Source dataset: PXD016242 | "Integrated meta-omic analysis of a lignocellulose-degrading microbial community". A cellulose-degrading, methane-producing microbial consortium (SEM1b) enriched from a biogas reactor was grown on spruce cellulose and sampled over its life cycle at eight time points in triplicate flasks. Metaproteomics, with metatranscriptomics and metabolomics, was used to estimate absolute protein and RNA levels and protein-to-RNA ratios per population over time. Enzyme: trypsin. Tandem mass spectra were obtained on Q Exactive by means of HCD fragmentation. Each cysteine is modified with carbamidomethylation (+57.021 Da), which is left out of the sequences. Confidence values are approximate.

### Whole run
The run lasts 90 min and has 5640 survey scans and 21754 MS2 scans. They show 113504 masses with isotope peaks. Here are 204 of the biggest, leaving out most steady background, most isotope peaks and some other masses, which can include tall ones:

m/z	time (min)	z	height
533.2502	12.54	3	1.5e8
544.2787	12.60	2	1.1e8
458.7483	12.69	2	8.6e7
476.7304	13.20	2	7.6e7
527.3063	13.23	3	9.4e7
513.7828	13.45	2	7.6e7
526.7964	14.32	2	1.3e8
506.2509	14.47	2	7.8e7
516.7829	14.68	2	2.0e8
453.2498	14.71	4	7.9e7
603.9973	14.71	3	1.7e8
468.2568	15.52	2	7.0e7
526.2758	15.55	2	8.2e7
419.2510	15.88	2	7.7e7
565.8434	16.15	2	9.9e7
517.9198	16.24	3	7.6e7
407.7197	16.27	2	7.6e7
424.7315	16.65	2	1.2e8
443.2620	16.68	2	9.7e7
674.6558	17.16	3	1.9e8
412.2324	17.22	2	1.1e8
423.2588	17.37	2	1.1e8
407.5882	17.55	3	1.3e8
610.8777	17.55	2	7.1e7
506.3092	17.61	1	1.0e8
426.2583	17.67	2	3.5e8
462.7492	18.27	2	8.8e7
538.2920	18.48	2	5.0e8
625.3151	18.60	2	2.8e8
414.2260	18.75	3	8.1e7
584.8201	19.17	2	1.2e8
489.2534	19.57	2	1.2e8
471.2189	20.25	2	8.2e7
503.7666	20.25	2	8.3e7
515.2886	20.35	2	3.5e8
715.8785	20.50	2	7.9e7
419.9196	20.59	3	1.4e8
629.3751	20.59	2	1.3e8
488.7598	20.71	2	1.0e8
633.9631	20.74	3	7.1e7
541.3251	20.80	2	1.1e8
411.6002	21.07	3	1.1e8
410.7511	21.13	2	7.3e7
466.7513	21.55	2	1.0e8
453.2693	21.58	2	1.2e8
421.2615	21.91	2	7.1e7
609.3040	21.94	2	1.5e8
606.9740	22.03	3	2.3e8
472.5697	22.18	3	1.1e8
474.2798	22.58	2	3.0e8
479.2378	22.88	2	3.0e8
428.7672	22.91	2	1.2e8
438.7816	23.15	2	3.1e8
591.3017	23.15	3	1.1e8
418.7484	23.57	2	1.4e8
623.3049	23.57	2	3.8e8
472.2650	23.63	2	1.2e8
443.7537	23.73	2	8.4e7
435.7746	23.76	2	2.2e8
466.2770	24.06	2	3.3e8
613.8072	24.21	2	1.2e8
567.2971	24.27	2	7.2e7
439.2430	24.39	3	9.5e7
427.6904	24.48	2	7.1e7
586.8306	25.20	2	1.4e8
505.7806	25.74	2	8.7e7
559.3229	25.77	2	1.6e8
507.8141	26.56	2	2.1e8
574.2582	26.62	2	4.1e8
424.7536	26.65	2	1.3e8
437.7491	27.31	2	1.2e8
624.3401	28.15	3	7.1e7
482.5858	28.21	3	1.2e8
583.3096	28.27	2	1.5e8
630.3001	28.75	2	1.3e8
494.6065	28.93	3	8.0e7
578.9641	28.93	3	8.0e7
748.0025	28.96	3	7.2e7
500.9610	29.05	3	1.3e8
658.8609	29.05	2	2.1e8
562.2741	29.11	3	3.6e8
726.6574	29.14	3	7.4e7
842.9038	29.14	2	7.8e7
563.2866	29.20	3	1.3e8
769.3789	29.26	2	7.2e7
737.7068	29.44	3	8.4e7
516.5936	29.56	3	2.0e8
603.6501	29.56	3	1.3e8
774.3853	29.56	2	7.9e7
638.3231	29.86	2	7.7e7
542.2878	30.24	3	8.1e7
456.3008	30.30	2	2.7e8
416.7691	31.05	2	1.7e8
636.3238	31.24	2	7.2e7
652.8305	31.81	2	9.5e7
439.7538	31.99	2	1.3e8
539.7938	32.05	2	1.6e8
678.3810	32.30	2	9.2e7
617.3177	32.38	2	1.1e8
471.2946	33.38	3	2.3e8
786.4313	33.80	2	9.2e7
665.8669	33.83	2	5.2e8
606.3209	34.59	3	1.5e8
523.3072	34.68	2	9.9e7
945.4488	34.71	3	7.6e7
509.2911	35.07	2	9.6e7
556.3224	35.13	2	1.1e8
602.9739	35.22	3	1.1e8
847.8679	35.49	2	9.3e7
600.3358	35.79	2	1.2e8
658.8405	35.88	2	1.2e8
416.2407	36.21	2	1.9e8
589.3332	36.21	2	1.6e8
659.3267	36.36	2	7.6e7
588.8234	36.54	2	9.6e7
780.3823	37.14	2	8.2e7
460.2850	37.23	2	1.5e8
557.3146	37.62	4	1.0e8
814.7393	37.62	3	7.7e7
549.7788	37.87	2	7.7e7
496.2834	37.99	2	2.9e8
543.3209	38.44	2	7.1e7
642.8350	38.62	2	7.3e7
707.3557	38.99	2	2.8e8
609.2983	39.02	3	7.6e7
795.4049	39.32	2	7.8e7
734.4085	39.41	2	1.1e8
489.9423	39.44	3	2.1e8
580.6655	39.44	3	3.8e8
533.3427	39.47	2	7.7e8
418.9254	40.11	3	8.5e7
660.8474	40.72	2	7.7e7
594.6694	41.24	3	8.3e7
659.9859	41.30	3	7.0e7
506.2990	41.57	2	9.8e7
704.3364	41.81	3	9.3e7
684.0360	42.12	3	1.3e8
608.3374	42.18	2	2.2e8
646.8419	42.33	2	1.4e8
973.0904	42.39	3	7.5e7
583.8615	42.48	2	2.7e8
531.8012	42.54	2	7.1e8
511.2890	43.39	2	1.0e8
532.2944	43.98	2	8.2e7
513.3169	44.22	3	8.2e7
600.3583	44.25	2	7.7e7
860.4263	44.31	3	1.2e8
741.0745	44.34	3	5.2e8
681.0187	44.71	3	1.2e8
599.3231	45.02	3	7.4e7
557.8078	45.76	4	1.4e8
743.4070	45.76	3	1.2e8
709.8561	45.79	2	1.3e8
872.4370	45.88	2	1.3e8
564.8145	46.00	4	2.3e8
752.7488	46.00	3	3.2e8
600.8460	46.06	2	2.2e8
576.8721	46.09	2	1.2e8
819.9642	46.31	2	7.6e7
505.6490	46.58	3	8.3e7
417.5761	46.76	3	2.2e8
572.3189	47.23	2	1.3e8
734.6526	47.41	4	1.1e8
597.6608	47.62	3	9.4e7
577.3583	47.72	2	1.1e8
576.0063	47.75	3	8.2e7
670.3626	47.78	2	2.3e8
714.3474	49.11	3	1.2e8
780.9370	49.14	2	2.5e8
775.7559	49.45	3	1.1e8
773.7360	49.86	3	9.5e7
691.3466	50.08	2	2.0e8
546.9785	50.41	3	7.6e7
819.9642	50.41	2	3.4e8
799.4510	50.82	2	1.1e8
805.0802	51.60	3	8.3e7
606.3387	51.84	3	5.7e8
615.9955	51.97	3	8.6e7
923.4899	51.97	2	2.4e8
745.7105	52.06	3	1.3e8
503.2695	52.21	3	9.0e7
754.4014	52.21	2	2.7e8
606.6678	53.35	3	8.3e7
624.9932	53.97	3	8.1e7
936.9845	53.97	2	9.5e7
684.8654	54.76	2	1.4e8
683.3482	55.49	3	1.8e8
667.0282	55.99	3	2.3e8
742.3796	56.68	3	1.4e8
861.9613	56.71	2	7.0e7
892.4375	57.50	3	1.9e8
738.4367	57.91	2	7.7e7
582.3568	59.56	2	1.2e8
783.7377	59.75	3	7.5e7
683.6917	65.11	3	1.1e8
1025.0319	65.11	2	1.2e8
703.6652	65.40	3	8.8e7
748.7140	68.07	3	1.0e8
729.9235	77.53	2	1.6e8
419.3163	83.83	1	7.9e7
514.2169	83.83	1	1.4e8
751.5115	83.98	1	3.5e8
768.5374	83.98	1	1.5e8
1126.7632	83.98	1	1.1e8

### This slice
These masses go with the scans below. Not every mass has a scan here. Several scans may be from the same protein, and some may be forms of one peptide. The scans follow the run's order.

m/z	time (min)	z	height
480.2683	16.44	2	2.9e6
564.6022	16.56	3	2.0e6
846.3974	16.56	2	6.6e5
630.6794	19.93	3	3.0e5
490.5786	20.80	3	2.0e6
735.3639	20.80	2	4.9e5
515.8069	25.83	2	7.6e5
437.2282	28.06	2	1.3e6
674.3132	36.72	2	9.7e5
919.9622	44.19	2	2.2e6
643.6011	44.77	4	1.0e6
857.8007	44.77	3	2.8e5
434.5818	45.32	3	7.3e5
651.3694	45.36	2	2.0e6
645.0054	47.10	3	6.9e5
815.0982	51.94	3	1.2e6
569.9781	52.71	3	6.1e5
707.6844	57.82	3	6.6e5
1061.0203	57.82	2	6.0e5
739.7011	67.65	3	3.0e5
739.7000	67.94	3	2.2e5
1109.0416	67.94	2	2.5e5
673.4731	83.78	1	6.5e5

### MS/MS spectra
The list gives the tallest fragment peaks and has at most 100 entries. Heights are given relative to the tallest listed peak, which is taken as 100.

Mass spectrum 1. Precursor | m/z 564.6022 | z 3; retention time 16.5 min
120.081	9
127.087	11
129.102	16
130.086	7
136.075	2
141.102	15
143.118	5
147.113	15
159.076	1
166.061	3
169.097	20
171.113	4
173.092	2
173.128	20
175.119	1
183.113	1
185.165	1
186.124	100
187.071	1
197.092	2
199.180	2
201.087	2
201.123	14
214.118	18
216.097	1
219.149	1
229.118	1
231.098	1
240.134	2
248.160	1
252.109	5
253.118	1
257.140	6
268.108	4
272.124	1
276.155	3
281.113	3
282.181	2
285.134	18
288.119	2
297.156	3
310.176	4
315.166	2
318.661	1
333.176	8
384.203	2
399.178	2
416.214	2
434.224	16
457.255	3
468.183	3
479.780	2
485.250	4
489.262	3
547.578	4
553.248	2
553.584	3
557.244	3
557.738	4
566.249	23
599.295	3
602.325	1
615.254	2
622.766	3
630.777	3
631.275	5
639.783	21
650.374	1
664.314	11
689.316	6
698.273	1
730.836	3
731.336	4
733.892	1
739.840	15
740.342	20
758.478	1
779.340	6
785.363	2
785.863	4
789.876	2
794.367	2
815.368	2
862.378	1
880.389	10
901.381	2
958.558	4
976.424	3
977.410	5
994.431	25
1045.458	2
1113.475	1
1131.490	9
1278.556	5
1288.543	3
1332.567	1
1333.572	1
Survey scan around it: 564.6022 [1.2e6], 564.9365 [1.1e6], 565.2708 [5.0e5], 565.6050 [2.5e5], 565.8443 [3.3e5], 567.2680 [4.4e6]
Proposed sequence: NVTVFHNTDTETGEK
Probability: 0.99
From: Type I phosphodiesterase/nucleotide pyrophosphatase (Cthe_1517, A3DFL6, Acetivibrio thermocellus)
What each peak is: {"186.124": "a2", "994.431": "y9", "566.249": "y10^2", "639.783": "y11^2", "740.342": "y13^2 M+1", "173.128": "int(VT-28)", "214.118": "b2", "285.134": "int(FH)", "129.102": "y1-18", "434.224": "y4", "147.113": "y1", "739.840": "y13^2", "201.123": "int(VT)", "664.314": "y6", "880.389": "y8", "1131.490": "y10", "120.081": "F immonium", "333.176": "y3", "130.086": "y1-17", "689.316": "y12^2", "779.340": "y7", "257.140": "int(FH-28)", "1278.556": "y11", "631.275": "y11-17^2", "252.109": "int(HN)", "977.410": "y9-17", "557.738": "y10-17^2", "485.250": "int(TVFH)", "731.336": "y13-18^2 M+1", "730.836": "y13-18^2", "276.155": "y2", "297.156": "b3-18", "630.777": "y11-18^2", "557.244": "y10-18^2", "976.424": "y9-18", "468.183": "int(HNTD)", "315.166": "b3", "384.203": "int(VFH)", "197.092": "b2-17", "399.178": "int(FHN)", "288.119": "int(ETG)", "416.214": "y4-18", "159.076": "int(TG)", "1113.475": "y10-18", "231.098": "int(TE)", "187.071": "int(GE)", "862.378": "y8-18", "216.097": "int(NT)", "183.113": "int(VT-18)"}

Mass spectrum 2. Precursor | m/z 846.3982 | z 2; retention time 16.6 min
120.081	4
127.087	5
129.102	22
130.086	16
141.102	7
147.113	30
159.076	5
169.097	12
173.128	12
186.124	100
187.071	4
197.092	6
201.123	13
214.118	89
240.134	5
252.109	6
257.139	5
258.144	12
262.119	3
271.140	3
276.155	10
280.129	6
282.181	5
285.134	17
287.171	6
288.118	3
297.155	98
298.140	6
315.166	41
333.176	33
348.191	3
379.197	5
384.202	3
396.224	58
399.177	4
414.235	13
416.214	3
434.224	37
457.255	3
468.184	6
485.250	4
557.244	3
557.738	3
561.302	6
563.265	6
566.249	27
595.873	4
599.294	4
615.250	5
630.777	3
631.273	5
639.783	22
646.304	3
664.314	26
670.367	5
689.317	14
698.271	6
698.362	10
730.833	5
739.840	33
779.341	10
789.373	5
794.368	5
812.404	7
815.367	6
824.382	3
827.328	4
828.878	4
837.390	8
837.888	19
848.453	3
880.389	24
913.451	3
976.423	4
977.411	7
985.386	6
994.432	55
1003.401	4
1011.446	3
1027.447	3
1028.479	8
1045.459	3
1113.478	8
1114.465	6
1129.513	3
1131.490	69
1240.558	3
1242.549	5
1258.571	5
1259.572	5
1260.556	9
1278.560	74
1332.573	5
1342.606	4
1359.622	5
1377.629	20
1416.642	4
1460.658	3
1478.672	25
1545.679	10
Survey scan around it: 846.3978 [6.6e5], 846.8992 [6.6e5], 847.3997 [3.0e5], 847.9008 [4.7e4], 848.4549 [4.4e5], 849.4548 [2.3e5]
Same neutral mass as scan 1, at another charge and at about the same time. Recurring here: that scan's y8, y9, y10, y10^2, y11, y11^2, y12^2 and y13^2.
Proposed sequence: NVTVFHNTDTETGEK
Probability: 0.99
From: Type I phosphodiesterase/nucleotide pyrophosphatase (Cthe_1517, A3DFL6, Acetivibrio thermocellus)
What each peak is: {"186.124": "a2", "297.155": "b3-18", "214.118": "b2", "1278.560": "y11", "1131.490": "y10", "396.224": "b4-18", "994.432": "y9", "315.166": "b3", "434.224": "y4", "333.176": "y3", "739.840": "y13^2", "147.113": "y1", "566.249": "y10^2", "664.314": "y6", "1478.672": "y13", "880.389": "y8", "639.783": "y11^2", "129.102": "y1-18", "1377.629": "y12", "837.888": "precursor-17^2", "285.134": "int(FH)", "130.086": "y1-17", "689.317": "y12^2", "201.123": "int(VT)", "414.235": "b4", "258.144": "y2-18", "173.128": "int(VT-28)", "779.341": "y7", "276.155": "y2", "698.362": "b6", "1545.679": "b14", "1260.556": "y11-18", "1113.478": "y10-18", "837.390": "precursor-18^2", "1028.479": "b9", "977.411": "y9-17", "812.404": "b7", "252.109": "int(HN)", "561.302": "b5", "468.184": "int(HNTD)", "298.140": "b3-17", "563.265": "y5", "1114.465": "y10-17", "197.092": "b2-17", "287.171": "a3", "789.373": "y14^2", "730.833": "y13-18^2", "159.076": "int(TG)", "670.367": "a6", "1259.572": "b11 M+1", "631.273": "y11-17^2", "257.139": "int(FH-28)", "1258.571": "b11", "1359.622": "b12", "120.081": "F immonium", "976.423": "y9-18", "399.177": "int(FHN)", "187.071": "int(GE)", "485.250": "int(TVFH)", "1416.642": "b13", "913.451": "b8", "1460.658": "y13-18", "557.738": "y10-17^2", "646.304": "y6-18", "1011.446": "b9-17", "416.214": "y4-18", "384.202": "int(VFH)", "348.191": "int(TVF)", "288.118": "int(ETG)", "557.244": "y10-18^2", "630.777": "y11-18^2", "1240.558": "b11-18"}

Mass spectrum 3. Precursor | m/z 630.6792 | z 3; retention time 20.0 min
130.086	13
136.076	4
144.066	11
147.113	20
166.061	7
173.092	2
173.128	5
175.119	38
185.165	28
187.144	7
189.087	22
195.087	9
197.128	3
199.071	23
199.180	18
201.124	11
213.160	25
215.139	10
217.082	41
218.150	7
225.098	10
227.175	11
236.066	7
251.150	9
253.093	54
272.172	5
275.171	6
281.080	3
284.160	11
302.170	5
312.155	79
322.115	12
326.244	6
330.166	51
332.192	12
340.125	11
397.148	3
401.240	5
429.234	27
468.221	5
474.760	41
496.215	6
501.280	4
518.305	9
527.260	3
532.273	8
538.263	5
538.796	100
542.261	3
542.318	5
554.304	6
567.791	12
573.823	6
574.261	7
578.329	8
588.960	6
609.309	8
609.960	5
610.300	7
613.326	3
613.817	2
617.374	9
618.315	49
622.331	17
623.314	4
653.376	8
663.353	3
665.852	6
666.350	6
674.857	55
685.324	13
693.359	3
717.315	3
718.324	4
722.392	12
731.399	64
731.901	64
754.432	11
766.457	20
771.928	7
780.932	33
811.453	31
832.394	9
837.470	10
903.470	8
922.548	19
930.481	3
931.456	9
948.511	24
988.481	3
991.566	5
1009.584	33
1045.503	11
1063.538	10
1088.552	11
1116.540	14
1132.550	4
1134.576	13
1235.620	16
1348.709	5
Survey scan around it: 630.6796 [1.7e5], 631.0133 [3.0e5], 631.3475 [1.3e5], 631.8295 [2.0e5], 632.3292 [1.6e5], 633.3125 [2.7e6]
Proposed sequence: DTLVIITADHGHVNTKR
Probability: 0.99
From: Type I phosphodiesterase/nucleotide pyrophosphatase (Cthe_1517, A3DFL6, Acetivibrio thermocellus)
What each peak is: {"312.155": "b3-18", "731.901": "y13^2 M+1", "731.399": "y13^2", "674.857": "y12^2", "253.093": "int(DH)", "330.166": "b3", "618.315": "y11^2", "217.082": "b2", "474.760": "y8^2", "175.119": "y1", "780.932": "y14^2", "811.453": "y7", "185.165": "int(LV-28)", "429.234": "b4", "213.160": "int(LV)", "948.511": "y8", "199.071": "b2-18", "189.087": "a2", "199.180": "int(II-28)", "1235.620": "y11", "1134.576": "y10", "567.791": "y10^2", "722.392": "y13-18^2", "754.432": "y6", "227.175": "int(II)", "837.470": "y15^2", "215.139": "int(TL)", "225.098": "int(DH-28)", "1063.538": "y9", "518.305": "y4", "195.087": "int(HG)", "617.374": "y5", "609.309": "y11-18^2", "532.273": "y9^2", "187.144": "int(TL-28)", "771.928": "y14-18^2", "666.350": "y12-17^2", "665.852": "y12-18^2", "326.244": "int(LVI)", "1348.709": "y12", "542.318": "b5", "401.240": "a4", "302.170": "a3", "501.280": "y4-17", "197.128": "int(TL-18)", "173.092": "int(TA)"}

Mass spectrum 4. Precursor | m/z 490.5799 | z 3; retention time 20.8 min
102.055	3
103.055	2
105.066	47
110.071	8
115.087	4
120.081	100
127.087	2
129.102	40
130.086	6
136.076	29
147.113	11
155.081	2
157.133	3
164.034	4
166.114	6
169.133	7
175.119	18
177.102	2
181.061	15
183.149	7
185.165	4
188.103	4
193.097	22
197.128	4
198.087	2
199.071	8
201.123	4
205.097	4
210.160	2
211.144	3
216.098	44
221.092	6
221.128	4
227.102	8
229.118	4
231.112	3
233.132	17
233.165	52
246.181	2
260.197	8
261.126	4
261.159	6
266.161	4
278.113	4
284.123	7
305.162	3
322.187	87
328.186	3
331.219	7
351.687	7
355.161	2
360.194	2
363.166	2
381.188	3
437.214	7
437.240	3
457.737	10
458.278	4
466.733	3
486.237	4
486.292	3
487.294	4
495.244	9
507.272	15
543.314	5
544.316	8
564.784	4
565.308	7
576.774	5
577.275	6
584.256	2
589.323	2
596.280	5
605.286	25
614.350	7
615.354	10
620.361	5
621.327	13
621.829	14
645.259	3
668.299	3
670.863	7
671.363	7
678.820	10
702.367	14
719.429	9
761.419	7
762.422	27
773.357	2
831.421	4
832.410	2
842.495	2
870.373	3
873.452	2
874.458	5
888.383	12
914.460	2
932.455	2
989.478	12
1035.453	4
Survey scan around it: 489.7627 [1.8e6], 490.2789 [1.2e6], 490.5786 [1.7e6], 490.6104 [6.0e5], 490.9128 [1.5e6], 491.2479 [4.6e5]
Proposed sequence: LFGYGTEHKDFR
Probability: 0.99
From: Type I phosphodiesterase/nucleotide pyrophosphatase (Cthe_1517, A3DFL6, Acetivibrio thermocellus)
What each peak is: {"120.081": "F immonium", "322.187": "y2", "233.165": "a2", "136.076": "Y immonium", "605.286": "y10^2", "193.097": "int(GY-28)", "175.119": "y1", "702.367": "y5", "989.478": "y8", "678.820": "y11^2", "495.244": "y8^2", "110.071": "H immonium", "351.687": "y5^2", "437.214": "y3", "565.308": "y4", "261.159": "b2", "221.092": "int(GY)", "577.275": "y9^2 M+1", "576.774": "y9^2", "596.280": "y10-18^2", "486.237": "y8-18^2", "205.097": "int(FG)", "266.161": "int(HK)", "278.113": "int(GYG)", "466.733": "y7^2", "381.188": "int(HKD)", "305.162": "y2-17", "102.055": "E immonium", "177.102": "int(FG-28)", "932.455": "y7"}

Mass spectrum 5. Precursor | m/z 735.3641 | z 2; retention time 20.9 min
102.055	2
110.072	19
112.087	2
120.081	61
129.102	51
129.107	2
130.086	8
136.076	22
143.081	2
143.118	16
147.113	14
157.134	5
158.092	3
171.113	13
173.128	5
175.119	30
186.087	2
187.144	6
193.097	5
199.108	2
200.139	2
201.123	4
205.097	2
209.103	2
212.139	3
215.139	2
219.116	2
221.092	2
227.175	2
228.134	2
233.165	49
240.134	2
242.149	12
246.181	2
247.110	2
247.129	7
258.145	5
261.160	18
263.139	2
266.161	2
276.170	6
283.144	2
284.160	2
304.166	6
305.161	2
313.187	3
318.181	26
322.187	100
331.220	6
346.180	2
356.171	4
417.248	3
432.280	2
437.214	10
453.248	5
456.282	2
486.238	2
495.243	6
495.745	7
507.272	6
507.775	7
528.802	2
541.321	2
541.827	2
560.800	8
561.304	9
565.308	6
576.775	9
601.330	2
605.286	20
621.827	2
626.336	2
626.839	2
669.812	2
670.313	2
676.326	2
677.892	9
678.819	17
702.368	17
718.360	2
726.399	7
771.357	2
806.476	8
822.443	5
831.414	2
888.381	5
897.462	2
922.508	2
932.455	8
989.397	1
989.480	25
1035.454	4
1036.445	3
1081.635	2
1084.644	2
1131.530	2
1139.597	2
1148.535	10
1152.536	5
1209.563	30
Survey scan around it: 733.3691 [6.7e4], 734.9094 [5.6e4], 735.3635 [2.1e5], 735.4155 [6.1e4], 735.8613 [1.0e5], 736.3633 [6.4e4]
The same neutral mass as scan 4, in a different charge state and at about the same time. Recurring here: that scan's y4, y5, y7, y8, y8^2, y9^2, y10^2 and y11^2.
Proposed sequence: LFGYGTEHKDFR
Probability: 0.99
From: Type I phosphodiesterase/nucleotide pyrophosphatase (Cthe_1517, A3DFL6, Acetivibrio thermocellus)
What each peak is: {"322.187": "y2", "120.081": "F immonium", "233.165": "a2", "1209.563": "y10", "175.119": "y1", "318.181": "b3", "989.480": "y8", "136.076": "Y immonium", "605.286": "y10^2", "110.072": "H immonium", "261.160": "b2", "702.368": "y5", "678.819": "y11^2", "1148.535": "b10", "437.214": "y3", "576.775": "y9^2", "932.455": "y7", "495.745": "y8^2 M+1", "565.308": "y4", "495.243": "y8^2", "193.097": "int(GY-28)", "1152.536": "y9", "158.092": "y1-17", "486.238": "y8-18^2", "670.313": "y11-17^2", "102.055": "E immonium", "669.812": "y11-18^2", "305.161": "y2-17", "221.092": "int(GY)", "831.414": "y6", "266.161": "int(HK)", "205.097": "int(FG)", "112.087": "R-17 immonium"}

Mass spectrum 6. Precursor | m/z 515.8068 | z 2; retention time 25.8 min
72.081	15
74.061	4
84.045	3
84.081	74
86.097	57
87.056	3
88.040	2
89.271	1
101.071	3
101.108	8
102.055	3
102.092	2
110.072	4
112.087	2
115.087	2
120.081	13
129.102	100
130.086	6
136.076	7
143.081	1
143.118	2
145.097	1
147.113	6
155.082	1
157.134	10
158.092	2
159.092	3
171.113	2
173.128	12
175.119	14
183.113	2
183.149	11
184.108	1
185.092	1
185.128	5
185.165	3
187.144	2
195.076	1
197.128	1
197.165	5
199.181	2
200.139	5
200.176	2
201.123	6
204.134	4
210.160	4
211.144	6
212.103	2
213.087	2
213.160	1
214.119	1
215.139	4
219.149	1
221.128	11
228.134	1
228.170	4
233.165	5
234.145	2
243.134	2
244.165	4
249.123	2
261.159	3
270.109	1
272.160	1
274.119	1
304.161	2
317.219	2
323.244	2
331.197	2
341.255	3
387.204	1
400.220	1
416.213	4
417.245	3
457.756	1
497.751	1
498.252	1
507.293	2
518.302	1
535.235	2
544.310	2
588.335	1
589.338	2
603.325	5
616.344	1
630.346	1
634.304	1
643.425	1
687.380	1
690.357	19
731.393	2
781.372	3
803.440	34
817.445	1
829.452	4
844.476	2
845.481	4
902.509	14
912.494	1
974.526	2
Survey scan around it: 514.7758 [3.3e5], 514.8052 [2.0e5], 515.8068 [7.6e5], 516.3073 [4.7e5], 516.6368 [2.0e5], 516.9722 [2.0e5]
Proposed sequence: KVISWLER
Probability: 0.99
From: Type I phosphodiesterase/nucleotide pyrophosphatase (Cthe_1517, A3DFL6, Acetivibrio thermocellus)
What each peak is: {"84.081": "K-17 immonium", "86.097": "L/I immonium", "803.440": "y6", "690.357": "y5", "72.081": "V immonium", "902.509": "y7", "175.119": "y1", "101.108": "a1", "211.144": "b2-17", "603.325": "y4", "228.170": "b2", "210.160": "b2-18", "84.045": "E-18 immonium", "102.055": "E immonium", "159.092": "W immonium", "341.255": "b3", "417.245": "y3", "200.176": "a2", "507.293": "precursor-17^2", "158.092": "y1-17", "323.244": "b3-18", "304.161": "y2", "112.087": "R-17 immonium", "387.204": "int(ISW)", "400.220": "y3-17"}

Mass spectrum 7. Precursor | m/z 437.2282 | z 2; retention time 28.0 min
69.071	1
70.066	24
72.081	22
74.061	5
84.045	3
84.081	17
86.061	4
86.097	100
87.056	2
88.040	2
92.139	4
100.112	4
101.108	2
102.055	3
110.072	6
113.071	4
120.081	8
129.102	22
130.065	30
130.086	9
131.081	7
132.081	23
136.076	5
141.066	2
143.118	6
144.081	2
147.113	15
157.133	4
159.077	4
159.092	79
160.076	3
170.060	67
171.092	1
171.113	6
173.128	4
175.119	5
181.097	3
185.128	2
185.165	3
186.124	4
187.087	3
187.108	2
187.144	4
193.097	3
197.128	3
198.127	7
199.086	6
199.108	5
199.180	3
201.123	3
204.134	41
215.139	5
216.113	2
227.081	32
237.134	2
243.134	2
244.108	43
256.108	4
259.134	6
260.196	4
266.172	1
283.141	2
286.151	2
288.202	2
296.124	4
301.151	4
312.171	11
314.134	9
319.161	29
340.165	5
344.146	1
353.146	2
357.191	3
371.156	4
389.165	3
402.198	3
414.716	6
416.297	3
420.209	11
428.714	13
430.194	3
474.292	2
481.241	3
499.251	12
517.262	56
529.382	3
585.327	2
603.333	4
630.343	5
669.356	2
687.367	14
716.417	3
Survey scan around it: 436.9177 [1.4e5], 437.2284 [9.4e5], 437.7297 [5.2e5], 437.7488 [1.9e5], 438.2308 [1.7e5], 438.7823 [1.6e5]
Proposed sequence: WGLPTN[Deamidated]GK
Probability: 0.99
From: Type I phosphodiesterase/nucleotide pyrophosphatase (Cthe_1517, A3DFL6, Acetivibrio thermocellus)
What each peak is: {"86.097": "L/I immonium", "159.092": "W immonium", "517.262": "y5", "244.108": "b2", "204.134": "y2", "319.161": "y3", "70.066": "P immonium", "129.102": "y1-18", "84.081": "K-17 immonium", "147.113": "y1", "687.367": "y7", "428.714": "precursor-17^2", "499.251": "y5-18", "420.209": "y4", "314.134": "int(PTN[Deamidated])", "130.086": "y1-17", "259.134": "y5^2", "143.118": "int(GL-28)", "171.113": "int(GL)", "630.343": "y6", "74.061": "T immonium", "199.108": "int(PT)", "296.124": "int(PTN[Deamidated]-18)", "186.124": "y2-18", "371.156": "int(PTN[Deamidated]G)", "301.151": "y3-18", "402.198": "y4-18", "181.097": "int(PT-18)", "357.191": "b3", "187.108": "y2-17", "669.356": "y7-18", "216.113": "a2", "101.108": "K immonium"}

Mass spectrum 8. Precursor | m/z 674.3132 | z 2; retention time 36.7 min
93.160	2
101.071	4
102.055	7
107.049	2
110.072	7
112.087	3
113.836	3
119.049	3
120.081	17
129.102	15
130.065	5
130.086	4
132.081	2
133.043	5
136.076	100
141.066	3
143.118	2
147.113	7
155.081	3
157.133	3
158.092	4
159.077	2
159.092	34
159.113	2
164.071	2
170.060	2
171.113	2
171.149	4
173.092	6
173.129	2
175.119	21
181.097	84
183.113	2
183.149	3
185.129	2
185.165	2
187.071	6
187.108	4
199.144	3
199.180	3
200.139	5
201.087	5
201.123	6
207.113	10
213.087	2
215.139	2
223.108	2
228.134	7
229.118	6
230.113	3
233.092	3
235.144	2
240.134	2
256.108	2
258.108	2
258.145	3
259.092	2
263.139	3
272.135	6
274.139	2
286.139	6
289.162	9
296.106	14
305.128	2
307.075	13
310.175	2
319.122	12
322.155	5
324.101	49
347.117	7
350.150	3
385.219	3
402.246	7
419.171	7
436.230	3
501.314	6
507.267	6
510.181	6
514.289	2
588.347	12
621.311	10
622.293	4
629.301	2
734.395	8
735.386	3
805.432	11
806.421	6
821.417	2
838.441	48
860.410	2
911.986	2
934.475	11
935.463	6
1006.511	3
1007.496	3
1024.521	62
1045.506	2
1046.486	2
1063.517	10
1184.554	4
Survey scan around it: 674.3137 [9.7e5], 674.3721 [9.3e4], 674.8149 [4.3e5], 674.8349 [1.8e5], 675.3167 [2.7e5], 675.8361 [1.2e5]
Proposed sequence: YCWYSSVINR
Probability: 0.99
From: Type I phosphodiesterase/nucleotide pyrophosphatase (Cthe_1517, A3DFL6, Acetivibrio thermocellus)
What each peak is: {"136.076": "Y immonium", "1024.521": "y8", "324.101": "b2", "838.441": "y7", "159.092": "W immonium", "175.119": "y1", "296.106": "a2", "588.347": "y5", "319.122": "int(CW-28)", "289.162": "y2", "347.117": "int(CW)", "228.134": "int(IN)", "402.246": "y3", "510.181": "b3", "272.135": "y2-17", "501.314": "y4", "200.139": "int(IN-28)", "133.043": "C(cam) immonium", "322.155": "int(WY-28)", "1184.554": "y9", "187.108": "int(SV)", "158.092": "y1-17", "1007.496": "y8-17", "112.087": "R-17 immonium", "350.150": "int(WY)", "385.219": "y3-17", "1006.511": "y8-18", "821.417": "y7-17", "274.139": "int(SSV)", "159.113": "int(SV-28)"}

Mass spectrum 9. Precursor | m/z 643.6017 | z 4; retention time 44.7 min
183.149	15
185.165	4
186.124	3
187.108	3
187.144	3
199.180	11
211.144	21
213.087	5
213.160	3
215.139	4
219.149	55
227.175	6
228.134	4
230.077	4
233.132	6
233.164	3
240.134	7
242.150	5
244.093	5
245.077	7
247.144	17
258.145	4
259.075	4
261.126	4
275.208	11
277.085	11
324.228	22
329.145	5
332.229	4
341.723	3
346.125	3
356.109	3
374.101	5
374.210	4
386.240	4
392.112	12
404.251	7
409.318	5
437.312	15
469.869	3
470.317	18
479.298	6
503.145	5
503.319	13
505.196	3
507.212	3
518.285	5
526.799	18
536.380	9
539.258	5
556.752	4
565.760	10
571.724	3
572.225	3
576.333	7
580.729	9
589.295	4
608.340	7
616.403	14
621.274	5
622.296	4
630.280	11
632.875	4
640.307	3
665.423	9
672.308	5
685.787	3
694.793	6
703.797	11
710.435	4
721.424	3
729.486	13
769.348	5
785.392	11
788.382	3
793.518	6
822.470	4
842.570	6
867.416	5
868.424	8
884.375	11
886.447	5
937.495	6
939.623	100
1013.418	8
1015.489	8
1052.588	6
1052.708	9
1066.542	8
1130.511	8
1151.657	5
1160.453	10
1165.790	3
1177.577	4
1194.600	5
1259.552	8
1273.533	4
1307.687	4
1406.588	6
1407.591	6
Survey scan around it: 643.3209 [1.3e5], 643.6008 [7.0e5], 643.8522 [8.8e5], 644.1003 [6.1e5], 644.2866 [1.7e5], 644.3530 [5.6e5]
Proposed sequence: FVSSHGGLTEDEM[Oxidation]IIPLIIVEKK
Probability: 0.99
From: Type I phosphodiesterase/nucleotide pyrophosphatase (Cthe_1517, A3DFL6, Acetivibrio thermocellus)
What each peak is: {"939.623": "y8", "219.149": "a2", "324.228": "int(IIP)", "211.144": "int(IP)", "470.317": "y8^2", "247.144": "b2", "183.149": "int(IP-28)", "437.312": "int(IIPL)", "616.403": "y5", "503.319": "y4", "729.486": "y6", "392.112": "int(DEM[Oxidation])", "785.392": "b8", "703.797": "b13^2", "630.280": "b12^2", "275.208": "y2", "277.085": "int(EM[Oxidation])", "199.180": "int(II-28)", "565.760": "b11^2", "1052.708": "y9", "665.423": "int(PLIIVE)", "536.380": "int(PLIIV)", "1259.552": "b12", "1015.489": "b10", "1130.511": "b11", "868.424": "b9-18", "245.077": "int(ED)", "240.134": "int(EK-18)", "404.251": "y3", "842.570": "y7", "227.175": "int(II)", "694.793": "b13-18^2", "233.132": "int(M[Oxidation]I-28)", "1407.591": "b13 M+1", "1406.588": "b13", "374.101": "int(DEM[Oxidation]-18)", "672.308": "b7", "886.447": "b9", "621.274": "b12-18^2", "215.139": "int(LT)", "261.126": "int(M[Oxidation]I)", "185.165": "int(IV-28)", "259.075": "int(EM[Oxidation]-18)", "386.240": "y3-18", "556.752": "b11-18^2", "258.145": "int(EK)", "374.210": "int(M[Oxidation]II)", "228.134": "int(GGL)", "346.125": "int(TED)", "1165.790": "y10", "213.160": "int(IV)", "505.196": "int(DEM[Oxidation]I)", "187.144": "int(LT-28)", "187.108": "int(VS)"}

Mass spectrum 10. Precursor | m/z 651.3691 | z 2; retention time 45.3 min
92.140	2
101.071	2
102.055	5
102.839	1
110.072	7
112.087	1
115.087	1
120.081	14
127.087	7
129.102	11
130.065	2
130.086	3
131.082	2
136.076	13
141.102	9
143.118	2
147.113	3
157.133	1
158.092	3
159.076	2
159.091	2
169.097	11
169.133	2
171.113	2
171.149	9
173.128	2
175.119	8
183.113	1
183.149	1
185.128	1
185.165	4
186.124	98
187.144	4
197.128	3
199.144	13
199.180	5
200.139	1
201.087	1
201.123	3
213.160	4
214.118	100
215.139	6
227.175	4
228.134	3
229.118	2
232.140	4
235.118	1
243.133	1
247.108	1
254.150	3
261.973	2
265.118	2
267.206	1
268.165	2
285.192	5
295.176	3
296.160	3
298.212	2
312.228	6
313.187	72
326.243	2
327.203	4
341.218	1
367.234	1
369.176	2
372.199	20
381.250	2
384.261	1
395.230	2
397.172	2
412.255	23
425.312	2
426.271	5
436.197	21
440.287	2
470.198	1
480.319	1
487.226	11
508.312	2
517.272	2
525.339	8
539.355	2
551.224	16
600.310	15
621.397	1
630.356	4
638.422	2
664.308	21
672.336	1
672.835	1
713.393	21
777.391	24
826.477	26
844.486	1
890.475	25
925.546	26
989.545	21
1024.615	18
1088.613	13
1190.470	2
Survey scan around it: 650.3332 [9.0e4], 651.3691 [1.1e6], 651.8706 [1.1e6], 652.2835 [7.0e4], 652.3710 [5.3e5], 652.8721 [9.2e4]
Proposed sequence: NVVVILLDGM[Oxidation]GR
Probability: 0.99
From: Type I phosphodiesterase/nucleotide pyrophosphatase (Cthe_1517, A3DFL6, Acetivibrio thermocellus)
What each peak is: {"214.118": "b2", "186.124": "a2", "313.187": "b3", "925.546": "y9-64", "826.477": "y8-64", "890.475": "y8", "777.391": "y7", "412.255": "b4", "713.393": "y7-64", "436.197": "y4", "664.308": "y6", "989.545": "y9", "372.199": "y4-64", "1024.615": "y10-64", "551.224": "y5", "600.310": "y6-64", "199.144": "int(VV)", "1088.613": "y10", "487.226": "y5-64", "171.149": "int(VV-28)", "175.119": "y1", "525.339": "b5", "312.228": "int(VVI)", "285.192": "a3", "199.180": "int(IL-28)", "227.175": "int(IL)", "232.140": "y2", "213.160": "int(VI)", "185.165": "int(VI-28)", "296.160": "b3-17", "201.123": "int(LD-28)", "295.176": "b3-18", "158.092": "y1-17", "395.230": "b4-17", "638.422": "b6", "326.243": "int(VIL)", "298.212": "int(VVV)", "425.312": "int(VVIL)", "508.312": "b5-17", "229.118": "int(LD)", "384.261": "a4", "621.397": "b6-17", "112.087": "R-17 immonium"}

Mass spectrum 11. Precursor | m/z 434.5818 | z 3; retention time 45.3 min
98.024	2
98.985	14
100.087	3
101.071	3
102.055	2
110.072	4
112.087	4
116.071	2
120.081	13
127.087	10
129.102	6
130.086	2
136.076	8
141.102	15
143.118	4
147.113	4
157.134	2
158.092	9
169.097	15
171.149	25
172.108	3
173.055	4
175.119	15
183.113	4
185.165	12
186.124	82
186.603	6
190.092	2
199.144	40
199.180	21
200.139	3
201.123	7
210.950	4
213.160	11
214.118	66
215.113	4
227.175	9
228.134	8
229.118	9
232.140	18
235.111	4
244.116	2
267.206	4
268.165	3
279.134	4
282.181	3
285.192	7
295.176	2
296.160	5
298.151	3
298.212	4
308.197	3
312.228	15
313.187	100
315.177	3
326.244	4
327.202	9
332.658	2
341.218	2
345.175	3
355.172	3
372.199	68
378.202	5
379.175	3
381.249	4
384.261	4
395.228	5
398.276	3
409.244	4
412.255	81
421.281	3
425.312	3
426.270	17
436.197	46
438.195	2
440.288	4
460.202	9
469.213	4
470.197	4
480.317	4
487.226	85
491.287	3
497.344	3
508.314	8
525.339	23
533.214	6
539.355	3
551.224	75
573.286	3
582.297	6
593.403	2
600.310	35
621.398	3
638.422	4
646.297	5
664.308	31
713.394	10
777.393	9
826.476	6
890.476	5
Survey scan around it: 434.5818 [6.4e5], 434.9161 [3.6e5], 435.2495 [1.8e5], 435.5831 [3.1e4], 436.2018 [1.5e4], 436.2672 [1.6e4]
Same neutral mass as scan 10, in a different charge state and at about the same time. Recurring here: scan 10's b6, y1, y2, y4, y5, y6, y7 and y8.
Proposed sequence: NVVVILLDGM[Oxidation]GR
Probability: 0.99
From: Type I phosphodiesterase/nucleotide pyrophosphatase (Cthe_1517, A3DFL6, Acetivibrio thermocellus)
What each peak is: {"313.187": "b3", "487.226": "y5-64", "186.124": "a2", "412.255": "b4", "551.224": "y5", "372.199": "y4-64", "214.118": "b2", "436.197": "y4", "199.144": "int(VV)", "600.310": "y6-64", "664.308": "y6", "171.149": "int(VV-28)", "525.339": "b5", "199.180": "int(IL-28)", "232.140": "y2", "175.119": "y1", "312.228": "int(VVI)", "185.165": "int(VI-28)", "213.160": "int(VI)", "713.394": "y7-64", "158.092": "y1-17", "777.393": "y7", "229.118": "int(LD)", "227.175": "int(IL)", "508.314": "b5-17", "285.192": "a3", "201.123": "int(LD-28)", "533.214": "y5-18", "826.476": "y8-64", "395.228": "b4-17", "646.297": "y6-18", "296.160": "b3-17", "890.476": "y8", "215.113": "y2-17", "112.087": "R-17 immonium", "298.212": "int(VVV)", "326.244": "int(VIL)", "638.422": "b6", "173.055": "int(DG)", "384.261": "a4", "497.344": "a5", "425.312": "int(VVIL)", "379.175": "y3", "315.177": "y3-64", "621.398": "b6-17", "295.176": "b3-18", "332.658": "y6^2", "190.092": "y3^2"}

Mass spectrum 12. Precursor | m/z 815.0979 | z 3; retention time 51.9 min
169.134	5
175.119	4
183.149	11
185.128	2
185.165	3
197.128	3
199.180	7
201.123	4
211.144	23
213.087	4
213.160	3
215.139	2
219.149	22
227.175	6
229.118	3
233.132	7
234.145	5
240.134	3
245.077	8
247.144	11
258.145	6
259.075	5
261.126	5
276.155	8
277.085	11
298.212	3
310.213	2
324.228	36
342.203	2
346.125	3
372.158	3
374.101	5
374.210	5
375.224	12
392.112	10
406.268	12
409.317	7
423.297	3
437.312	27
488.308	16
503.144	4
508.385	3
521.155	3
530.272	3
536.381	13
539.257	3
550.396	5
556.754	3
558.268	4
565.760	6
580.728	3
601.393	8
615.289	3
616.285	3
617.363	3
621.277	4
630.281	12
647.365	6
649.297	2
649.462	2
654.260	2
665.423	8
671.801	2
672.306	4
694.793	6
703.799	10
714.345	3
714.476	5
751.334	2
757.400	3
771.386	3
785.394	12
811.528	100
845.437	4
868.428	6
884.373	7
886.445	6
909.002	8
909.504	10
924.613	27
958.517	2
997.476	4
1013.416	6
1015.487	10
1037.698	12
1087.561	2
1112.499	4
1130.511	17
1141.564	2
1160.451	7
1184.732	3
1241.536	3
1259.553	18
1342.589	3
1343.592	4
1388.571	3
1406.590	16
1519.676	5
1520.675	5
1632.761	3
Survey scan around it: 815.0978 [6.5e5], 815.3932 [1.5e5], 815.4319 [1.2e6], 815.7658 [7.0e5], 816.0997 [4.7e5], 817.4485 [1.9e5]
Compared with scan 9, the neutral mass is about 128.11 Da lighter. Recurring here: that scan's b9, b10, b11, b11^2, b12, b12^2, b13 and b13^2. Moved by the same mass, divided by the ion's charge: scan 9's y5 to 488.308 (y4 here), y6 to 601.393 (y5 here), y7 to 714.476 (y6 here), y8 to 811.528 (y7 here), y8^2 to 406.268 (y7^2 here).
Proposed sequence: FVSSHGGLTEDEM[Oxidation]IIPLIIVEK
Probability: 0.99
From: Type I phosphodiesterase/nucleotide pyrophosphatase (Cthe_1517, A3DFL6, Acetivibrio thermocellus)
What each peak is: {"811.528": "y7", "324.228": "int(IIP)", "437.312": "int(IIPL)", "924.613": "y8", "211.144": "int(IP)", "219.149": "a2", "1259.553": "b12", "1130.511": "b11", "1406.590": "b13", "488.308": "y4", "536.381": "int(PLIIV)", "785.394": "b8", "375.224": "y3", "406.268": "y7^2", "630.281": "b12^2", "1037.698": "y9", "247.144": "b2", "183.149": "int(IP-28)", "277.085": "int(EM[Oxidation])", "703.799": "b13^2", "1015.487": "b10", "392.112": "int(DEM[Oxidation])", "601.393": "y5", "665.423": "int(PLIIVE)", "276.155": "y2", "245.077": "int(ED)", "233.132": "int(M[Oxidation]I-28)", "199.180": "int(II-28)", "227.175": "int(II)", "258.145": "y2-18", "565.760": "b11^2", "694.793": "b13-18^2", "886.445": "b9", "868.428": "b9-18", "259.075": "int(EM[Oxidation]-18)", "261.126": "int(M[Oxidation]I)", "1520.675": "b14 M+1", "1519.676": "b14", "374.210": "int(M[Oxidation]II)", "714.476": "y6", "374.101": "int(DEM[Oxidation]-18)", "672.306": "b7", "997.476": "b10-18", "201.123": "int(VE-28)", "1112.499": "b11-18", "621.277": "b12-18^2", "558.268": "b5", "1343.592": "b13-64 M+1", "213.160": "int(IV)", "615.289": "b6", "1342.589": "b13-64", "197.128": "int(LT-18)", "185.165": "int(IV-28)", "1184.732": "y10", "346.125": "int(TED)", "229.118": "int(VE)", "1388.571": "b13-18", "1241.536": "b12-18", "530.272": "a5", "757.400": "a8", "1632.761": "b15", "521.155": "int(EDEM[Oxidation])", "556.754": "b11-18^2", "751.334": "b14-18^2", "215.139": "int(LT)", "342.203": "int(IVE)"}

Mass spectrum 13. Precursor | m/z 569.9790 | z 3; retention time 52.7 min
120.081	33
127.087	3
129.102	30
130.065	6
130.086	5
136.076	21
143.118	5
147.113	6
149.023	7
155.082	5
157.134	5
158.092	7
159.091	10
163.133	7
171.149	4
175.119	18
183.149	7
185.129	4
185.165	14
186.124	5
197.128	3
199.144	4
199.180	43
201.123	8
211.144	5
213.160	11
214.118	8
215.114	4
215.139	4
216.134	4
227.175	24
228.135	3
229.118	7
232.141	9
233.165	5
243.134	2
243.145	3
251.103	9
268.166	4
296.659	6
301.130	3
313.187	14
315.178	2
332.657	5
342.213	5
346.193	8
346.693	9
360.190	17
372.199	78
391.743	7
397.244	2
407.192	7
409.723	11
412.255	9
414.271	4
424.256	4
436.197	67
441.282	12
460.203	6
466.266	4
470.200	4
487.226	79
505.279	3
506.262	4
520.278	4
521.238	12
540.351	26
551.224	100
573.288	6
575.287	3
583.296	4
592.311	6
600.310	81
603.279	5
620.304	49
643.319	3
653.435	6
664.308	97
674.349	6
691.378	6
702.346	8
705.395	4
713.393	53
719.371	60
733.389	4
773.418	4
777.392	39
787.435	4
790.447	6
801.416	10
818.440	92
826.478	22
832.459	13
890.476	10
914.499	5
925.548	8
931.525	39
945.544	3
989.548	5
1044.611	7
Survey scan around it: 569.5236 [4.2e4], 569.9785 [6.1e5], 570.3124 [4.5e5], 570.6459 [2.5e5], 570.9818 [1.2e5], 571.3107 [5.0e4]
Against scan 10, this peptide measures about 406.19 Da heavier. The peaks in common include that scan's y1, y2, y4, y5, y6, y7, y8 and y9. Shifted by that mass: scan 10's b2 to 620.304 (b5 here), b3 to 719.371 (b6 here), b4 to 818.440 (b7 here), b5 to 931.525 (b8 here), b6 to 1044.611 (b9 here).
Proposed sequence: DYKNVVVILLDGM[Oxidation]GR
Probability: 0.99
From: Type I phosphodiesterase/nucleotide pyrophosphatase (Cthe_1517, A3DFL6, Acetivibrio thermocellus)
What each peak is: {"551.224": "y5", "664.308": "y6", "818.440": "b7", "600.310": "y6-64", "487.226": "y5-64", "372.199": "y4-64", "436.197": "y4", "719.371": "b6", "713.393": "y7-64", "620.304": "b5", "199.180": "int(IL-28)", "931.525": "b8", "777.392": "y7", "227.175": "int(IL)", "826.478": "y8-64", "136.076": "Y immonium", "175.119": "y1", "360.190": "b6^2", "185.165": "int(VI-28)", "313.187": "int(NVV)", "441.282": "int(KNVV)", "521.238": "b4", "213.160": "int(VI)", "409.723": "b7^2", "890.476": "y8", "801.416": "b7-17", "251.103": "a2", "412.255": "int(NVVV)", "232.141": "y2", "925.548": "y9-64", "201.123": "int(LD-28)", "702.346": "b6-17", "214.118": "int(NV)", "407.192": "b3", "1044.611": "b9", "229.118": "int(LD)", "158.092": "y1-17", "592.311": "a5", "691.378": "a6", "790.447": "a7", "603.279": "b5-17", "914.499": "b8-17", "186.124": "int(NV-28)", "332.657": "y6^2", "989.548": "y9", "342.213": "int(KNV)", "171.149": "int(VV-28)", "199.144": "int(VV)", "466.266": "b8^2", "215.114": "y2-17", "505.279": "int(YKNV)", "243.145": "int(KN)", "315.178": "y3-64"}

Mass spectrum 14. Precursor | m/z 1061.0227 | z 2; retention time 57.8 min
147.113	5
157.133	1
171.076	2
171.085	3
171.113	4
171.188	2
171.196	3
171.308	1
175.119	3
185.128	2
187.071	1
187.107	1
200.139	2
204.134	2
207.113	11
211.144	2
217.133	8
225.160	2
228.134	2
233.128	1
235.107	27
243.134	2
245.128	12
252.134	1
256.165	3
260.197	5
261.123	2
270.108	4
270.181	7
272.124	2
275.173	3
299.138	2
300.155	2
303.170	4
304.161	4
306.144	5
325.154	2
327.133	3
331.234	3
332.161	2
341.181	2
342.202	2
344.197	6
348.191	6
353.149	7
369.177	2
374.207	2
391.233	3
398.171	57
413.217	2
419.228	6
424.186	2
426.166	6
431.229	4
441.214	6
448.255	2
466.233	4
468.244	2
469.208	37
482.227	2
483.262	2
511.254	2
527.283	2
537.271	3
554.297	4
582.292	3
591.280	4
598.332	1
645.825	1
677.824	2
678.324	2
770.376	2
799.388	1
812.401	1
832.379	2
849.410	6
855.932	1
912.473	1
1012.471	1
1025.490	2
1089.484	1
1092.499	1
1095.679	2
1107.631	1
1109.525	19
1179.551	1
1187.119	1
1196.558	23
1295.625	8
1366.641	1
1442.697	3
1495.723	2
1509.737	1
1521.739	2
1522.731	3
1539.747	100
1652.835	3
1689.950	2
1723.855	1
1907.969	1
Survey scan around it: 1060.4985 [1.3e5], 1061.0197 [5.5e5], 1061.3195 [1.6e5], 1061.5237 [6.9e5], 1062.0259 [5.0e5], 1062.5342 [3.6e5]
Proposed sequence: AYYAIPFVSPYPATFEER
Probability: 0.99
From: Type I phosphodiesterase/nucleotide pyrophosphatase (Cthe_1517, A3DFL6, Acetivibrio thermocellus)
What each peak is: {"1539.747": "y13", "398.171": "b3", "469.208": "b4", "235.107": "b2", "1196.558": "y10", "1109.525": "y9", "245.128": "int(PF)", "207.113": "a2", "217.133": "int(PF-28)", "1295.625": "y11", "849.410": "y7", "441.214": "a4", "348.191": "int(YAI)", "344.197": "int(PFV)", "431.229": "int(PFVS)", "554.297": "a5", "304.161": "y2", "1442.697": "y12", "327.133": "int(YY)", "1652.835": "y14", "582.292": "b5", "175.119": "y1", "1522.731": "y13-17", "299.138": "int(YY-28)", "185.128": "int(AI)", "261.123": "int(PY)", "770.376": "y13^2", "511.254": "int(YYAI)", "211.144": "int(IP)", "1521.739": "y13-18", "332.161": "int(YPA)", "832.379": "y7-17", "157.133": "int(AI-28)", "187.107": "int(VS)", "1092.499": "y9-17", "233.128": "int(PY-28)", "1012.471": "y8", "1723.855": "y15"}

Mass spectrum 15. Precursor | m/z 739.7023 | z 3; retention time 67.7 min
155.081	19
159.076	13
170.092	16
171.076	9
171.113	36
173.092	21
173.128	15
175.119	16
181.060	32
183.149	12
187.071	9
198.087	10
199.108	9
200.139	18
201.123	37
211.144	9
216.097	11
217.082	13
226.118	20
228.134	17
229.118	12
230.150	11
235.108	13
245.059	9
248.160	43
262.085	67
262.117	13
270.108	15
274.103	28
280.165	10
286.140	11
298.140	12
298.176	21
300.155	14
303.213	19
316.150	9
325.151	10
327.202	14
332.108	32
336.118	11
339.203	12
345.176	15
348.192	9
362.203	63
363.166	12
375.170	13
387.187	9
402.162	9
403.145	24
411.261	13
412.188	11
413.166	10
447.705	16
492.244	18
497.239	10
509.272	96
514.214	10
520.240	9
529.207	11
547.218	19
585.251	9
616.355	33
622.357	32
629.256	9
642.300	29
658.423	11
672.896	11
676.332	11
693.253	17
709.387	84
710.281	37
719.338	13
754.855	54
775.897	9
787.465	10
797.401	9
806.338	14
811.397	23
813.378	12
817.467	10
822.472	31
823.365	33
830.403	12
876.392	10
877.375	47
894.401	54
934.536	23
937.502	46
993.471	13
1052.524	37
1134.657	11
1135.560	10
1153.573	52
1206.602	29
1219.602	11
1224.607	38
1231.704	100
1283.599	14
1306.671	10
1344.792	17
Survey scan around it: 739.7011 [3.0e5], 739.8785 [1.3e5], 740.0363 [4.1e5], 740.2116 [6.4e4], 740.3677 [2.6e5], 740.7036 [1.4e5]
Proposed sequence: NM[Oxidation]LGDYLAVATDDLSIFNTK
Probability: 0.90
From: Type I phosphodiesterase/nucleotide pyrophosphatase (Cthe_1517, A3DFL6, Acetivibrio thermocellus)
What each peak is: {"509.272": "y4", "709.387": "y6", "262.085": "b2", "362.203": "y3", "894.401": "b8", "1153.573": "y10", "877.375": "b8-17", "937.502": "y8", "248.160": "y2", "1224.607": "y11", "710.281": "b6", "201.123": "int(LS)", "1052.524": "y9", "171.113": "int(LG)", "823.365": "b7", "332.108": "int(TDD)", "622.357": "y5", "822.472": "y7", "1206.602": "y11-18", "403.145": "int(ATDD)", "173.092": "y3-17^2", "547.218": "b5", "492.244": "y4-17", "693.253": "b6-17", "345.176": "y3-17", "173.128": "int(LS-28)", "806.338": "b7-17", "262.117": "int(FN)", "375.170": "b3", "993.471": "b9", "217.082": "int(TD)", "229.118": "int(DL)", "830.403": "b8-64", "298.140": "int(DLS-18)", "363.166": "int(FNT)", "230.150": "y2-18", "286.140": "int(LGD)", "336.118": "int(GDY)", "216.097": "int(NT)", "529.207": "b5-18", "1135.560": "y10-18", "198.087": "b2-64", "876.392": "b8-18", "348.192": "int(YLA)", "245.059": "b2-17", "387.187": "int(VATD)", "316.150": "int(DLS)"}

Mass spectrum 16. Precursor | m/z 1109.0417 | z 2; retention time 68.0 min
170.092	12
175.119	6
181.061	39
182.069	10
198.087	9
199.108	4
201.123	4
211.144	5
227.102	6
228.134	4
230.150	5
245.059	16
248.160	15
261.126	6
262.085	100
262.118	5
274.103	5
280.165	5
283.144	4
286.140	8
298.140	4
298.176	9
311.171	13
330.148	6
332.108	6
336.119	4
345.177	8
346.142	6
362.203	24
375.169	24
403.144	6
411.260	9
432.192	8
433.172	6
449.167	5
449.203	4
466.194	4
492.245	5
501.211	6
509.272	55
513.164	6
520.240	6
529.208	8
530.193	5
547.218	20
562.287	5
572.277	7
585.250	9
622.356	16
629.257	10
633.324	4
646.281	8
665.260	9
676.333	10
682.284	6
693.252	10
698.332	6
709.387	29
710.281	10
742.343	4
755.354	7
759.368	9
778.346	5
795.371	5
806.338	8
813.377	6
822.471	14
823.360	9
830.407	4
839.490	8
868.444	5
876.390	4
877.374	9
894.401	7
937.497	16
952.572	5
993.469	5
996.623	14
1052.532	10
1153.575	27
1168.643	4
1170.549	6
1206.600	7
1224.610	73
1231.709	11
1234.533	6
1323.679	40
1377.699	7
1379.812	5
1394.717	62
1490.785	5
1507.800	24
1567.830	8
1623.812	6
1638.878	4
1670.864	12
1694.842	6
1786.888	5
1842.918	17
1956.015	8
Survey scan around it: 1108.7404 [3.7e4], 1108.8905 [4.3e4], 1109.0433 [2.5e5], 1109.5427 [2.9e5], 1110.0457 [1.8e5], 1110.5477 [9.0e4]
Same neutral mass as scan 15, at another charge and at about the same time. The peaks in common include scan 15's y4, y5, y6, y7, y8, y9, y10 and y11.
Proposed sequence: NM[Oxidation]LGDYLAVATDDLSIFNTK
Probability: 0.99
From: Type I phosphodiesterase/nucleotide pyrophosphatase (Cthe_1517, A3DFL6, Acetivibrio thermocellus)
What each peak is: {"262.085": "b2", "1224.610": "y11", "1394.717": "y13", "509.272": "y4", "1323.679": "y12", "709.387": "y6", "1153.575": "y10", "362.203": "y3", "375.169": "b3", "1507.800": "y14", "547.218": "b5", "1842.918": "y17", "245.059": "b2-17", "622.356": "y5", "937.497": "y8", "248.160": "y2", "822.471": "y7", "311.171": "b3-64", "1670.864": "y15", "1052.532": "y9", "710.281": "b6", "693.252": "b6-17", "198.087": "b2-64", "759.368": "b7-64", "823.360": "b7", "877.374": "b8-17", "286.140": "int(LGD)", "432.192": "b4", "345.177": "y3-17", "806.338": "b7-17", "529.208": "b5-18", "646.281": "b6-64", "1206.600": "y11-18", "1377.699": "y13-17", "894.401": "b8", "403.144": "int(ATDD)", "433.172": "int(M[Oxidation]LGD)", "682.284": "a6", "261.126": "int(M[Oxidation]L)", "332.108": "int(TDD)", "492.245": "y4-17", "1490.785": "y14-17", "262.118": "int(FN)", "795.371": "a7", "993.469": "b9", "530.193": "b5-17", "230.150": "y2-18", "336.119": "int(GDY)", "201.123": "int(LS)", "876.390": "b8-18", "449.203": "int(LGDY)", "830.407": "b8-64"}

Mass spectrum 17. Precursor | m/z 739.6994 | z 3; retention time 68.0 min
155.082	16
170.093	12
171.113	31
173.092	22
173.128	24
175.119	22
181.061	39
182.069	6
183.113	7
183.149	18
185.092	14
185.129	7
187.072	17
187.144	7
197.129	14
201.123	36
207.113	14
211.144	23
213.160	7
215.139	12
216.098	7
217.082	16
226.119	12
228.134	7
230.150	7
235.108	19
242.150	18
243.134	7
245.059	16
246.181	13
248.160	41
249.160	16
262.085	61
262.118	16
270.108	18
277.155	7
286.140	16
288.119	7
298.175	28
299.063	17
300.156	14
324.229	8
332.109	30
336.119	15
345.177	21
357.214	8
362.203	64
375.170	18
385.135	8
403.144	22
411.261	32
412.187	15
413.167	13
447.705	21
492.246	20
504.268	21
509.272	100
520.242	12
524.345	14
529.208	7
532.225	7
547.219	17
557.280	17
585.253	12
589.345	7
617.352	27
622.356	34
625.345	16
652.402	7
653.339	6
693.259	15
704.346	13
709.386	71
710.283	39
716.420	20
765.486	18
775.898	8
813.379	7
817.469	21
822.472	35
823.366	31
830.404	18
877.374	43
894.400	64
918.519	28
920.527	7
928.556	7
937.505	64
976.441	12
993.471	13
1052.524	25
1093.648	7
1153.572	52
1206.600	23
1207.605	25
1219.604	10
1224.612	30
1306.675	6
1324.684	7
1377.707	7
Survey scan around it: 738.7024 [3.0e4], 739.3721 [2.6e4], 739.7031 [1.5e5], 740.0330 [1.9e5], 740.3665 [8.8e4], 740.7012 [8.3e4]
The same neutral mass as scan 16, in a different charge state and at about the same time. The peaks in common include that scan's y4, y5, y6, y7, y8, y9, y10 and y11.
Proposed sequence: NM[Oxidation]LGDYLAVATDDLSIFNTK
Probability: 0.99
From: Type I phosphodiesterase/nucleotide pyrophosphatase (Cthe_1517, A3DFL6, Acetivibrio thermocellus)
What each peak is: {"509.272": "y4", "709.386": "y6", "362.203": "y3", "937.505": "y8", "894.400": "b8", "262.085": "b2", "1153.572": "y10", "877.374": "b8-17", "248.160": "y2", "710.283": "b6", "201.123": "int(LS)", "822.472": "y7", "622.356": "y5", "171.113": "int(LG)", "823.366": "b7", "332.109": "int(TDD)", "1224.612": "y11", "1052.524": "y9", "1207.605": "y11-18 M+1", "173.128": "int(LS-28)", "1206.600": "y11-18", "173.092": "y3-17^2", "403.144": "int(ATDD)", "345.177": "y3-17", "492.246": "y4-17", "242.150": "int(AVA)", "830.404": "b8-64", "270.108": "int(ATD-18)", "375.170": "b3", "547.219": "b5", "217.082": "int(TD)", "286.140": "int(LGD)", "249.160": "int(YL-28)", "262.118": "int(FN)", "245.059": "b2-17", "336.119": "int(GDY)", "693.259": "b6-17", "993.471": "b9", "976.441": "b9-17", "230.150": "y2-18", "288.119": "int(ATD)", "529.208": "b5-18", "183.113": "int(LS-18)", "277.155": "int(YL)", "185.129": "int(LA)", "216.098": "int(NT)", "653.339": "y12-18^2"}

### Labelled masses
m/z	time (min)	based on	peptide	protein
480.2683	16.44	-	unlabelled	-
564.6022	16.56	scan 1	NVTVFHNTDTETGEK	Type I phosphodiesterase/nucleotide pyrophosphatase (A3DFL6)
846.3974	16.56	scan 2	NVTVFHNTDTETGEK	Type I phosphodiesterase/nucleotide pyrophosphatase (A3DFL6)
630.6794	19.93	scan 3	DTLVIITADHGHVNTKR	Type I phosphodiesterase/nucleotide pyrophosphatase (A3DFL6)
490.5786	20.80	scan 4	LFGYGTEHKDFR	Type I phosphodiesterase/nucleotide pyrophosphatase (A3DFL6)
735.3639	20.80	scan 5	LFGYGTEHKDFR	Type I phosphodiesterase/nucleotide pyrophosphatase (A3DFL6)
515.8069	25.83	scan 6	KVISWLER	Type I phosphodiesterase/nucleotide pyrophosphatase (A3DFL6)
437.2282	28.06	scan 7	WGLPTN[Deamidated]GK	Type I phosphodiesterase/nucleotide pyrophosphatase (A3DFL6)
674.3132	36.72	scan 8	YCWYSSVINR	Type I phosphodiesterase/nucleotide pyrophosphatase (A3DFL6)
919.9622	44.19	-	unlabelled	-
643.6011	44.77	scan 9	FVSSHGGLTEDEM[Oxidation]IIPLIIVEKK	Type I phosphodiesterase/nucleotide pyrophosphatase (A3DFL6)
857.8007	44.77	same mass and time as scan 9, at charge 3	FVSSHGGLTEDEM[Oxidation]IIPLIIVEKK	Type I phosphodiesterase/nucleotide pyrophosphatase (A3DFL6)
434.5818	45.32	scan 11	NVVVILLDGM[Oxidation]GR	Type I phosphodiesterase/nucleotide pyrophosphatase (A3DFL6)
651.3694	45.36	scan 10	NVVVILLDGM[Oxidation]GR	Type I phosphodiesterase/nucleotide pyrophosphatase (A3DFL6)
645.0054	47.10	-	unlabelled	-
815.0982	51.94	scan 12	FVSSHGGLTEDEM[Oxidation]IIPLIIVEK	Type I phosphodiesterase/nucleotide pyrophosphatase (A3DFL6)
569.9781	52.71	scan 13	DYKNVVVILLDGM[Oxidation]GR	Type I phosphodiesterase/nucleotide pyrophosphatase (A3DFL6)
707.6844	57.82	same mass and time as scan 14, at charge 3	AYYAIPFVSPYPATFEER	Type I phosphodiesterase/nucleotide pyrophosphatase (A3DFL6)
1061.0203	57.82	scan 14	AYYAIPFVSPYPATFEER	Type I phosphodiesterase/nucleotide pyrophosphatase (A3DFL6)
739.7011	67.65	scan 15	NM[Oxidation]LGDYLAVATDDLSIFNTK	Type I phosphodiesterase/nucleotide pyrophosphatase (A3DFL6)
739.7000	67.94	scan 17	NM[Oxidation]LGDYLAVATDDLSIFNTK	Type I phosphodiesterase/nucleotide pyrophosphatase (A3DFL6)
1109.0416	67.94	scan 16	NM[Oxidation]LGDYLAVATDDLSIFNTK	Type I phosphodiesterase/nucleotide pyrophosphatase (A3DFL6)
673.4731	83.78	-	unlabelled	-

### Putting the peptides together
- Scans 1, 2, 3, 4, 5, 6, 7, 8, 9, 10, 11, 12, 13, 14, 15, 16 and 17: 12 peptides of Type I phosphodiesterase/nucleotide pyrophosphatase (Cthe_1517, A3DFL6, Acetivibrio thermocellus). These scans cover residues 25-32, 44-58, 118-132, 142-151, 159-176, 215-222, 233-249, 310-341 and 347-369 of its 369 residues.